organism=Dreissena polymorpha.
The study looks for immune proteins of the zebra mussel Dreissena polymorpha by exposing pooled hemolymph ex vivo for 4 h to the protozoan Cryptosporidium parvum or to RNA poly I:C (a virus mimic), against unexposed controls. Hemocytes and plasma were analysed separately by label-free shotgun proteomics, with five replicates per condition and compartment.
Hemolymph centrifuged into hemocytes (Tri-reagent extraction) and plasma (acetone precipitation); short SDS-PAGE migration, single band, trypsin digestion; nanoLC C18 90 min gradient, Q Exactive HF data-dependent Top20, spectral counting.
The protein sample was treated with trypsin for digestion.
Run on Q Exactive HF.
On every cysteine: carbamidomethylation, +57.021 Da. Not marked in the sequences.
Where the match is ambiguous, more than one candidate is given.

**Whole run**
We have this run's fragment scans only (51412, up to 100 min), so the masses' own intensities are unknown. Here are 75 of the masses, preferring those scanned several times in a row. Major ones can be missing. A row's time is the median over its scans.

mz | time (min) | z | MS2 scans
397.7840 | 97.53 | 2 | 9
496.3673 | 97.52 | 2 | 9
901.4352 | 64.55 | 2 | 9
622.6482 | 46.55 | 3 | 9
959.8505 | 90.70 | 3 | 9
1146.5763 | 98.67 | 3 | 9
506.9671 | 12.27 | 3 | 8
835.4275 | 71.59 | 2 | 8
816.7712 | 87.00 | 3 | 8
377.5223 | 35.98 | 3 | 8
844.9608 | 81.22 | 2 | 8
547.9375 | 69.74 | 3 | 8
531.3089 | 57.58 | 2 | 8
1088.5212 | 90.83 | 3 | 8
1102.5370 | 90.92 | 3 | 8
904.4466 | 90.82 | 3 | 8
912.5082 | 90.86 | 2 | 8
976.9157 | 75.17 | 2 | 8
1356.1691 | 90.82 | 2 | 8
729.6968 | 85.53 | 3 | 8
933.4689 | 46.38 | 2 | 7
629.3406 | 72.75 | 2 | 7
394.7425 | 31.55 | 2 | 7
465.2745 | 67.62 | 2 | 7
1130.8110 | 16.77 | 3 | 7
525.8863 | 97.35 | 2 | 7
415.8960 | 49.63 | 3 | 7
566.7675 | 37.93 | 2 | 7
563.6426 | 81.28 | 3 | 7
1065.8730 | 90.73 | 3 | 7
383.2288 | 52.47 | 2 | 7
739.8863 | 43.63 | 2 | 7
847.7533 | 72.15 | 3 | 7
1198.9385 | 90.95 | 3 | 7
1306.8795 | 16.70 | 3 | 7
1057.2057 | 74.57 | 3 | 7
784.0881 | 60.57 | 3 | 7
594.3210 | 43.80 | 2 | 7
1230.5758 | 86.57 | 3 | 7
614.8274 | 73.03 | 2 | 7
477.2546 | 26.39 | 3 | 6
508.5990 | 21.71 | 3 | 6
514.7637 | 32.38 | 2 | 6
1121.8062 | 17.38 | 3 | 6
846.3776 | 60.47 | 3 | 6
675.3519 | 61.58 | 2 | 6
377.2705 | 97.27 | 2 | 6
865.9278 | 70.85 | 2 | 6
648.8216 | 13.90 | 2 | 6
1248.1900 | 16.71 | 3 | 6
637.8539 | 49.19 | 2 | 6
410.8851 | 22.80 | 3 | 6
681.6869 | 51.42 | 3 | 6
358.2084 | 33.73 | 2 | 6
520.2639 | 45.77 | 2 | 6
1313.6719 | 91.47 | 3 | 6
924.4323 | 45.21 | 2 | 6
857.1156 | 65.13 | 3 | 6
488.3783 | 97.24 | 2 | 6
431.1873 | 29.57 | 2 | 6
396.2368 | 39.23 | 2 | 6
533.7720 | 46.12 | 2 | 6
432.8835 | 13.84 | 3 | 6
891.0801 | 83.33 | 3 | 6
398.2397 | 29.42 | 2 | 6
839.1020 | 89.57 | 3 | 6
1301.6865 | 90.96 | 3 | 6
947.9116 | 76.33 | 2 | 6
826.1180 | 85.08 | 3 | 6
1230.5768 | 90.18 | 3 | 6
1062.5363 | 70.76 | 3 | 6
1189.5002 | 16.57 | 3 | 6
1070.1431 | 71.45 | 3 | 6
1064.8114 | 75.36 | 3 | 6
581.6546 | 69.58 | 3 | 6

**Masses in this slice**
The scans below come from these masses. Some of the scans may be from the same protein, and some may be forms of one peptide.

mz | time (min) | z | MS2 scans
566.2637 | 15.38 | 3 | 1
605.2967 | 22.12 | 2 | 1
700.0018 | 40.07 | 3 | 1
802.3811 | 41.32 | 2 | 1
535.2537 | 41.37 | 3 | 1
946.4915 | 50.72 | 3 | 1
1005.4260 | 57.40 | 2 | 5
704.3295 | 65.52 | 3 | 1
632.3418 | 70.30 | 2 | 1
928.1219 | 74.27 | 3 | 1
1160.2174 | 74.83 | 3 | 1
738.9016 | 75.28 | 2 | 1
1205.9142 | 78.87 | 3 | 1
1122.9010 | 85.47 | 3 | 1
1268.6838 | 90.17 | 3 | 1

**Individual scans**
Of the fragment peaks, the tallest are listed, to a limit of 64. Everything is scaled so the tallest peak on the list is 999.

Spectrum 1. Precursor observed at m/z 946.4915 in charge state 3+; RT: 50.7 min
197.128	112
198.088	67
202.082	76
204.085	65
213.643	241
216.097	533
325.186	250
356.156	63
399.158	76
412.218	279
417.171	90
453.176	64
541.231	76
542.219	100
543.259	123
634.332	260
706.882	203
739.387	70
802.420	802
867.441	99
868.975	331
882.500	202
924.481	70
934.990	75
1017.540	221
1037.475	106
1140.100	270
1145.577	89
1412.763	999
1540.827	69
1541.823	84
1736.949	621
Interpreted peaks: 197.128 = PV internal; 198.088 = b2-H2O+; 202.082 = NS internal; 216.097 = b2+; 325.186 = PVQ internal; 399.158 = b4-H2O+; 412.218 = PVSQ internal; 417.171 = b4+; 541.231 = b6-H2O+; 542.219 = b6-NH3+; 543.259 = PVSQM internal; 634.332 = y6+; 706.882 = y14++; 802.420 = y8+; 868.975 = y17++; 1017.540 = y10+; 1140.100 = y22++; 1412.763 = y14+; 1540.827 = y15+; 1541.823 = y15+ 13C; 1736.949 = y17+
Likeliest peptide: NTNSAAPVSQMPVQPVAQSKPAPGFGTR
Assignment confidence: 90%
Other candidates: nothing close

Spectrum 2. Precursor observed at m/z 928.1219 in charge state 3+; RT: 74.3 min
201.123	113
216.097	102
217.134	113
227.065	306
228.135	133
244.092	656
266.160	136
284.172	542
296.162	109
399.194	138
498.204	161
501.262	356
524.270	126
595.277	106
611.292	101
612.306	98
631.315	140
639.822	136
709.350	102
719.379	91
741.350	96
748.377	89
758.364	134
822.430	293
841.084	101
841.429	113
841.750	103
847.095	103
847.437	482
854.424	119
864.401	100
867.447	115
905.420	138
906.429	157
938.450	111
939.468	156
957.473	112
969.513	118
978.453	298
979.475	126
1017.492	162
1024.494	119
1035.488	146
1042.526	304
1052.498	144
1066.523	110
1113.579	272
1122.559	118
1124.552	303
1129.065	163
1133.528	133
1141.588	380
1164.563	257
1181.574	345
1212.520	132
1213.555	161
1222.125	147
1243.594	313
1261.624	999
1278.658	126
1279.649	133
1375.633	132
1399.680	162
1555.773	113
Interpreted peaks: 216.097 = a2+; 227.065 = b2-NH3+; 244.092 = b2+; 266.160 = y2-H2O+; 284.172 = y2+; 296.162 = PPT internal; 399.194 = y3+; 524.270 = PPTLD internal; 631.315 = y10++; 741.350 = y6+; 847.095 = y22+++; 854.424 = y7+; 1017.492 = y8+; 1122.559 = y19++; 1164.563 = y9+; 1243.594 = y10-H2O+; 1261.624 = y10+
Likeliest peptide: DQPPTLDANLYGVHPFYLNVEDHK
Assignment confidence: 90%
Other candidates: nothing close

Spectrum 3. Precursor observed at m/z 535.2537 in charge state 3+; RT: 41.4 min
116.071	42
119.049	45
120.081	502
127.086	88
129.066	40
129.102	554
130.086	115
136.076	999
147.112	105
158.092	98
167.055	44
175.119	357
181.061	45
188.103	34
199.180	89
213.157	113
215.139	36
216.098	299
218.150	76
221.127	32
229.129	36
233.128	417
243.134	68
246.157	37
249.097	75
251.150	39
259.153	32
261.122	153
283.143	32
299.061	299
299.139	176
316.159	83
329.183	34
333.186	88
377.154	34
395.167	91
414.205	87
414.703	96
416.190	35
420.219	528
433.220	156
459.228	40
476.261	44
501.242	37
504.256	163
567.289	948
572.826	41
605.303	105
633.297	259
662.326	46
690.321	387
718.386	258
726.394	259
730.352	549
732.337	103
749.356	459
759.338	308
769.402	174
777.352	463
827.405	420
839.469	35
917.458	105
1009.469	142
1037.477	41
Interpreted peaks: 120.081 = imm F; 136.076 = imm Y; 158.092 = y1-NH3+; 175.119 = y1+; 229.129 = y2-NH3+; 233.128 = PY-CO internal; 246.157 = y2+; 261.122 = PY internal; 316.159 = y3-NH3+; 333.186 = y3+; 414.205 = y7++; 416.190 = b3-NH3+; 420.219 = y4+; 433.220 = b3+; 476.261 = a4+; 504.256 = b4+; 567.289 = y5+; 605.303 = a5+; 633.297 = b5+; 662.326 = a6+; 690.321 = b6+; 730.352 = y6+; 749.356 = a7+; 759.338 = b7-H2O+; 777.352 = b7+; 827.405 = y7+; 1009.469 = a9+; 1037.477 = b9+
Likeliest peptide: RFEAEGSPYFSSAR
Assignment confidence: 99%
Other candidates: nothing close

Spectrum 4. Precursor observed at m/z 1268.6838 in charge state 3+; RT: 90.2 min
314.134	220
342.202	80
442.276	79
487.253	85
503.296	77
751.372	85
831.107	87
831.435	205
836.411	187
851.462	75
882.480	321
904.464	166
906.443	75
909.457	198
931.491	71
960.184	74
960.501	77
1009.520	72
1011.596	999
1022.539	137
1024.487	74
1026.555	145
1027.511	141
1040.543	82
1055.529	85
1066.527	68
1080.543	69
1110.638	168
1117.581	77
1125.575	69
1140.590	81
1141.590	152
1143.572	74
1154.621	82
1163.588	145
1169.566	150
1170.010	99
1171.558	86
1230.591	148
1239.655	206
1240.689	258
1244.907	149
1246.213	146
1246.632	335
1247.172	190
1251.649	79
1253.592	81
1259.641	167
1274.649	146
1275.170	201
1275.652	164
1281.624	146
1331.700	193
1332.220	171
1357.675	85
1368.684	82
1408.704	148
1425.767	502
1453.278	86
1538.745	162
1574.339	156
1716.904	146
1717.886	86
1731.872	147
Interpreted peaks: 314.134 = PES internal; 342.202 = b3+; 487.253 = PFLE internal; 503.296 = y5+; 1011.596 = y11+; 1125.575 = y22++; 1141.590 = b10+; 1274.649 = y25++; 1425.767 = y15+; 1574.339 = y30++; 1716.904 = y17+
Likeliest peptide: LLDPESPFLELGQLAGYELYKGEEVPAGGIITGIGR selected as M+2
Assignment confidence: 80%
Other candidates: LLDPESPFLELGQ(deam)LAGYELYKGEEVPAGGIITGIGR selected as M+1 (5%)
A deamidated peptide is hard to tell from a heavier isotope of the unmodified one.

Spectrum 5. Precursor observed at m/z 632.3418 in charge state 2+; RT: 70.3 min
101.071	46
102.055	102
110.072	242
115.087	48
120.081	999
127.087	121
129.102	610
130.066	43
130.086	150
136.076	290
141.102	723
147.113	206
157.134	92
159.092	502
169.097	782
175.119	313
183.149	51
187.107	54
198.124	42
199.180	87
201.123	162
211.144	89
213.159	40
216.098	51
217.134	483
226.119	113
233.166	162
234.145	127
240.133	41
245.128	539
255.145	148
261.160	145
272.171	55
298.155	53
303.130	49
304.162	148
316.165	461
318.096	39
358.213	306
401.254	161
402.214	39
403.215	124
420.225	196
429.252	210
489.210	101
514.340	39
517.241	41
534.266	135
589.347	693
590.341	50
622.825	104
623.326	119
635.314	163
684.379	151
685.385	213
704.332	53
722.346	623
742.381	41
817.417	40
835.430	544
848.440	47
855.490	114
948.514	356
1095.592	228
Interpreted peaks: 120.081 = imm F; 129.102 = y1-H2O+; 130.086 = y1-NH3+; 141.102 = a2+; 147.113 = y1+; 159.092 = imm W; 169.097 = b2+; 201.123 = IS internal; 216.098 = TN internal; 217.134 = PF-CO internal; 233.166 = FL-CO internal; 234.145 = y2+; 245.128 = PF internal; 261.160 = FL internal; 298.155 = b3-H2O+; 303.130 = STN internal; 316.165 = b3+; 358.213 = PFL internal; 401.254 = a4+; 402.214 = y3-H2O+; 420.225 = y3+; 429.252 = b4+; 489.210 = STNW internal; 517.241 = y4-NH3+; 534.266 = y4+; 635.314 = y5+; 704.332 = y6-H2O+; 722.346 = y6+; 817.417 = y7-H2O+; 835.430 = y7+; 948.514 = y8+; 1095.592 = y9+
Likeliest peptide: APFLISTNWSK
Assignment confidence: 99%
Other candidates: nothing close

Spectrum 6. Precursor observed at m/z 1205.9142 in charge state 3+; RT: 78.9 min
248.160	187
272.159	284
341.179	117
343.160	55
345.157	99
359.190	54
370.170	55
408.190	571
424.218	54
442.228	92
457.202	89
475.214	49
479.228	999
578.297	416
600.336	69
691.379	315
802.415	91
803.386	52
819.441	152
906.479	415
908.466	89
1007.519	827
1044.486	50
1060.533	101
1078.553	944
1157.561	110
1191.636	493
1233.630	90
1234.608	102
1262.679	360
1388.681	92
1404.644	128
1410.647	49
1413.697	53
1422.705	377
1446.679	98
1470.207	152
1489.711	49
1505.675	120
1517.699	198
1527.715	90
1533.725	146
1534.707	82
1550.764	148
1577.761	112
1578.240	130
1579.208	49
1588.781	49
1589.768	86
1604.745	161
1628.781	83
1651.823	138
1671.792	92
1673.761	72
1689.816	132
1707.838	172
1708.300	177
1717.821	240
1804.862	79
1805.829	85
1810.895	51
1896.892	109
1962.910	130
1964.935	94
Interpreted peaks: none made
Likeliest peptide: no peptide assigned

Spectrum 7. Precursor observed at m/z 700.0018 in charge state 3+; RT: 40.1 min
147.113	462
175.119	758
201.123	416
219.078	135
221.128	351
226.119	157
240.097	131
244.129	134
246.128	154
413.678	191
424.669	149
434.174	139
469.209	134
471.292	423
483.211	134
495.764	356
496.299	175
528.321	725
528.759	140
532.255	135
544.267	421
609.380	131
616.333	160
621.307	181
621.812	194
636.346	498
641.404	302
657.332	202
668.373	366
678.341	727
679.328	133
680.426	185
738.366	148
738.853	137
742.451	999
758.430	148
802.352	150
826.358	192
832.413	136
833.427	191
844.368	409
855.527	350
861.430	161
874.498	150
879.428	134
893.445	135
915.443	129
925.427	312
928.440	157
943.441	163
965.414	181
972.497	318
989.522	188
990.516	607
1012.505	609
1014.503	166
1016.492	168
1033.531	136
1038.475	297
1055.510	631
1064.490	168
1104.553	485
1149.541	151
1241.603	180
Interpreted peaks: 175.119 = y1+; 226.119 = b3-H2O+; 244.129 = b3+; 496.299 = y4+; 544.267 = y10-NH3++; 609.380 = y5+; 621.307 = y11++; 621.812 = y11++ 13C; 680.426 = y6+; 738.366 = y13++; 874.498 = y8+; 972.497 = y9-NH3+; 989.522 = y9+; 1104.553 = y10+; 1241.603 = y11+
Likeliest peptide: SGVTDYYAHDDGHALHLAR
Assignment confidence: 90%
Other candidates: nothing close

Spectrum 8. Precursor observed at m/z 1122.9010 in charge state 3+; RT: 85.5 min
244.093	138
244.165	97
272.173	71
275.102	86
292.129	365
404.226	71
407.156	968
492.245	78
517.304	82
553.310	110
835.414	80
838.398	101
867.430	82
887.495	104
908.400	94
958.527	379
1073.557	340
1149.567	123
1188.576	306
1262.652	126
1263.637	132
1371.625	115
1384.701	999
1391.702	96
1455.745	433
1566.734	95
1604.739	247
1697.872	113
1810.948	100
Interpreted peaks: 244.093 = QD internal; 275.102 = b2-NH3+; 292.129 = b2+; 404.226 = y3+; 407.156 = b3+; 517.304 = y4+; 887.495 = y7+; 958.527 = y8+; 1073.557 = y9+; 1188.576 = y10+; 1384.701 = y12+; 1455.745 = y13+
Likeliest peptide: YQDLPEYENFKQLLQAPVDDAQEILQTR selected as M+2
Assignment confidence: 85%
Other candidates: nothing close

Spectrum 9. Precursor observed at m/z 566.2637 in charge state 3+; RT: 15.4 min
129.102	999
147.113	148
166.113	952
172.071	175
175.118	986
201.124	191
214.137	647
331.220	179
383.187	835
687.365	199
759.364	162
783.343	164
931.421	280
Interpreted peaks: 166.113 = y2++; 175.118 = y1+; 201.124 = b2+; 331.220 = y2+; 383.187 = y6++; 759.364 = b7+; 783.343 = y14-NH3++; 931.421 = b9+
Likeliest peptide: ISTGREDGDSTMDRR selected as M+1
Assignment confidence: 90%
Other candidates: nothing close

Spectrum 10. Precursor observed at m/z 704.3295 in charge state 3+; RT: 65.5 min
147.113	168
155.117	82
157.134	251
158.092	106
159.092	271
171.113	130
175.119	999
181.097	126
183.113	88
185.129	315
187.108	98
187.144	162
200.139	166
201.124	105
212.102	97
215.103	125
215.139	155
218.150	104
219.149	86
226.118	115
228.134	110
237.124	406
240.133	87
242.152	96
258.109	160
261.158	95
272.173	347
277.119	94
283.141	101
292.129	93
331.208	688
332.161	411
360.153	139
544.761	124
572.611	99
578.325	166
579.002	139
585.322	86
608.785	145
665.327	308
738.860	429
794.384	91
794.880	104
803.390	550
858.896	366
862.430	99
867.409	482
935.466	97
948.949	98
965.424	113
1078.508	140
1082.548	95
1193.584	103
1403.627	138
Interpreted peaks: 158.092 = y1-NH3+; 175.119 = y1+; 187.108 = a2+; 215.103 = b2+; 242.152 = IQ internal; 258.109 = QE internal; 261.158 = FI internal; 277.119 = EF internal; 292.129 = YQ internal; 331.208 = y3+; 360.153 = b3-H2O+; 544.761 = y9++; 585.322 = y5-NH3+; 608.785 = y10++; 665.327 = y11++; 738.860 = y12++; 794.384 = y13-H2O++; 794.880 = y13-NH3++; 803.390 = y13++; 858.896 = y14-NH3++; 867.409 = y14++; 948.949 = y15++
Likeliest peptide: (ac)-ATYQEFIQQNEDRDGVR
Assignment confidence: 99%
Other candidates: nothing close

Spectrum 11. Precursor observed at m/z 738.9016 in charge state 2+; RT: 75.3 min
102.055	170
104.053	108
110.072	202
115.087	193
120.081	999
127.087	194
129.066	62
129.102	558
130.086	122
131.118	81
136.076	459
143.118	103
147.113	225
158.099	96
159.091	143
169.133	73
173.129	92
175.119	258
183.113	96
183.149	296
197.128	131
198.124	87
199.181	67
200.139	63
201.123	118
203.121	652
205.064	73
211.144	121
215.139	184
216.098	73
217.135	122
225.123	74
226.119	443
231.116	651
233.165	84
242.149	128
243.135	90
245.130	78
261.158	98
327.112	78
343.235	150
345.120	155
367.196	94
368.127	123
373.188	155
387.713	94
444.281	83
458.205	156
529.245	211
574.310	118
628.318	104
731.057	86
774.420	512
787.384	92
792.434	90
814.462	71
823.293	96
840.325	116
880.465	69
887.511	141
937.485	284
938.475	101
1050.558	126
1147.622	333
Interpreted peaks: 104.053 = imm M; 129.102 = y1-H2O+; 130.086 = y1-NH3+; 136.076 = imm Y; 147.113 = y1+; 203.121 = a2+; 231.116 = b2+; 343.235 = y3+; 444.281 = y4+; 574.310 = y10++; 880.465 = y7+; 937.485 = y8+; 1050.558 = y9+; 1147.622 = y10+
Likeliest peptide: MVVPLGCLYTPVK
Assignment confidence: 99%
Other candidates: nothing close

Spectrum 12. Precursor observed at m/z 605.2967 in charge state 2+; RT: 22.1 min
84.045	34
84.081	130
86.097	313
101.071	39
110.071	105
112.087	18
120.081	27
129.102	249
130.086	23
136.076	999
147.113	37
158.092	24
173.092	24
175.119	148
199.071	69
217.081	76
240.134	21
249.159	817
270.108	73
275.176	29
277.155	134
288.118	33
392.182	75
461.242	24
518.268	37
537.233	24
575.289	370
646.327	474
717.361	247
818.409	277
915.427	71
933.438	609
Interpreted peaks: 84.045 = imm Q-NH3; 86.097 = imm L/I; 101.071 = imm Q; 112.087 = imm R-NH3; 136.076 = imm Y; 158.092 = y1-NH3+; 173.092 = TA internal; 175.119 = y1+; 199.071 = DT-H2O internal; 217.081 = DT internal; 249.159 = a2+; 270.108 = DTA-H2O internal; 277.155 = b2+; 288.118 = DTA internal; 392.182 = b3+; 461.242 = y4+; 518.268 = y5+; 575.289 = y6+; 646.327 = y7+; 717.361 = y8+; 818.409 = y9+; 915.427 = y10-H2O+; 933.438 = y10+
Likeliest peptide: YIDTAAGGSQAR
Assignment confidence: 99%
Other candidates: nothing close

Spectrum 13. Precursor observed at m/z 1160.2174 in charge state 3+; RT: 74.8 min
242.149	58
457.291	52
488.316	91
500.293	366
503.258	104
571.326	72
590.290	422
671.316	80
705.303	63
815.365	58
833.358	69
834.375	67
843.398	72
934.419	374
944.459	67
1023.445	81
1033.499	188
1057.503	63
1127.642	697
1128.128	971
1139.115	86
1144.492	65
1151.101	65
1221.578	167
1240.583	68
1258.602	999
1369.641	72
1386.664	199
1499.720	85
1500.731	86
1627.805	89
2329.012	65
Interpreted peaks: 242.149 = IQ internal; 503.258 = y5+; 590.290 = y6+; 705.303 = y7+; 815.365 = b8+; 934.419 = y10+; 1033.499 = y11+; 1144.492 = b11+; 1240.583 = y13-H2O+; 1258.602 = y13+; 1369.641 = y14-NH3+; 1386.664 = y14+; 1499.720 = y15+; 1500.731 = y15+ 13C; 1627.805 = y17+
Likeliest peptide: AGNENSELLESPVMASGYGAIQPQVTGADSPGSSR selected as M+2
Assignment confidence: 85%
Other candidates: nothing close

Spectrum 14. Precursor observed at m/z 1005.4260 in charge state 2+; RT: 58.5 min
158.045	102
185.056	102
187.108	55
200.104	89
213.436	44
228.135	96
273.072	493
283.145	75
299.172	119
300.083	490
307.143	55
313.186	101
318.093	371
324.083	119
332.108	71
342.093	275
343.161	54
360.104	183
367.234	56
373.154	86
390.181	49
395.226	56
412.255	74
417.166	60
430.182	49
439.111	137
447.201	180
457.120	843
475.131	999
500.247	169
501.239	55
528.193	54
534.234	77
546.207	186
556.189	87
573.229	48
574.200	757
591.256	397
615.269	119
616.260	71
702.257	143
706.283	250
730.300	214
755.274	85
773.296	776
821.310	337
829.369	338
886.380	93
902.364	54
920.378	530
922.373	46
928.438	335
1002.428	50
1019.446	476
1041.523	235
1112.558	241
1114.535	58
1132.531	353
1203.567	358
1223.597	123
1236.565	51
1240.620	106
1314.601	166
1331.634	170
Interpreted peaks: none made
Likeliest peptide: unidentified

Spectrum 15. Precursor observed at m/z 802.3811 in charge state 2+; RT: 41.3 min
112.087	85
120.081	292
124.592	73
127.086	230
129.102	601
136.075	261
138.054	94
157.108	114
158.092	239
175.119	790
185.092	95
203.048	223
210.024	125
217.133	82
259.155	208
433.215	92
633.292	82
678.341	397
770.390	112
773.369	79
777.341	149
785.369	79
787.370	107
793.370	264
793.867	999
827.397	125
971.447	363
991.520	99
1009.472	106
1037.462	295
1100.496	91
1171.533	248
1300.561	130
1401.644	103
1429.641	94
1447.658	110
Same neutral mass as scan 3, at another charge and at about the same time. Shared peaks include that scan's b3+, b5+, b7+, b9+, y1+ and y7+.
Interpreted peaks: 112.087 = imm R-NH3; 120.081 = imm F; 136.075 = imm Y; 157.108 = y1-H2O+; 158.092 = y1-NH3+; 175.119 = y1+; 185.092 = SP internal; 433.215 = b3+; 633.292 = b5+; 777.341 = b7+; 793.370 = precursor-H2O++; 793.867 = precursor-NH3++; 827.397 = y7+; 971.447 = y9+; 1009.472 = a9+; 1037.462 = b9+; 1100.496 = y10+; 1171.533 = y11+; 1300.561 = y12+; 1429.641 = b13+; 1447.658 = y13+
Likeliest peptide: RFEAEGSPYFSSAR
Assignment confidence: 99%
Other candidates: nothing close

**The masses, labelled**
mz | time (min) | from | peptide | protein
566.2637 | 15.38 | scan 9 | ISTGREDGDSTMDRR selected as M+1 | Ras GTPase-activating protein-binding protein 2 (A0A9D4LUI1)
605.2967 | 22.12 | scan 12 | YIDTAAGGSQAR | Protein transport protein SEC23 (A0A9D4L8G5)
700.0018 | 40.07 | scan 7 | SGVTDYYAHDDGHALHLAR | methylcrotonoyl-CoA carboxylase (A0A9D4QTR7)
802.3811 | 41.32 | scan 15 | RFEAEGSPYFSSAR | methylcrotonoyl-CoA carboxylase (A0A9D4QTR7)
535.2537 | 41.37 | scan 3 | RFEAEGSPYFSSAR | methylcrotonoyl-CoA carboxylase (A0A9D4QTR7)
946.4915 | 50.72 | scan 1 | NTNSAAPVSQMPVQPVAQSKPAPGFGTR | Ras GTPase-activating protein-binding protein 2 (A0A9D4LUI1)
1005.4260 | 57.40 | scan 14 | not assigned | -
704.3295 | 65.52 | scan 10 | (ac)-ATYQEFIQQNEDRDGVR | Protein transport protein SEC23 (A0A9D4L8G5)
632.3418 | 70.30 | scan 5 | APFLISTNWSK | P-type domain-containing protein (A0A9D4LRZ4)
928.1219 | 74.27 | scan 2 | DQPPTLDANLYGVHPFYLNVEDHK | P-type domain-containing protein (A0A9D4LRZ4)
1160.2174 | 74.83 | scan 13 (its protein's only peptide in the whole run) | AGNENSELLESPVMASGYGAIQPQVTGADSPGSSR selected as M+2 | Uncharacterized protein (A0A9D4JZ33) (rests on one peptide)
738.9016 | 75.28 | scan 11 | MVVPLGCLYTPVK | Protein transport protein SEC23 (A0A9D4L8G5)
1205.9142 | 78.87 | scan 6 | not assigned | -
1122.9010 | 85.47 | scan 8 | YQDLPEYENFKQLLQAPVDDAQEILQTR selected as M+2 | Protein transport protein SEC23 (A0A9D4L8G5)
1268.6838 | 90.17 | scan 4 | LLDPESPFLELGQLAGYELYKGEEVPAGGIITGIGR selected as M+2 (uncertain) | methylcrotonoyl-CoA carboxylase (A0A9D4QTR7)

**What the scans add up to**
- Scans 1 and 9: 2 peptides of Ras GTPase-activating protein-binding protein 2 (DPMN_027039, A0A9D4LUI1). These scans cover residues 255-282 and 313-327 of its 471 residues.
- Scans 2 and 5: 2 peptides of P-type domain-containing protein (DPMN_025947, A0A9D4LRZ4). These scans cover residues 278-288 and 295-318 of its 954 residues.
- Scans 3, 4, 7 and 15: 3 peptides of methylcrotonoyl-CoA carboxylase (DPMN_115868, A0A9D4QTR7). These scans cover residues 78-113, 258-276 and 500-513 of its 551 residues.
- Scans 8, 10, 11 and 12: 4 peptides of Protein transport protein SEC23 (DPMN_096295, A0A9D4L8G5). These scans cover residues 2-18, 34-46, 674-701 and 707-718 of its 767 residues.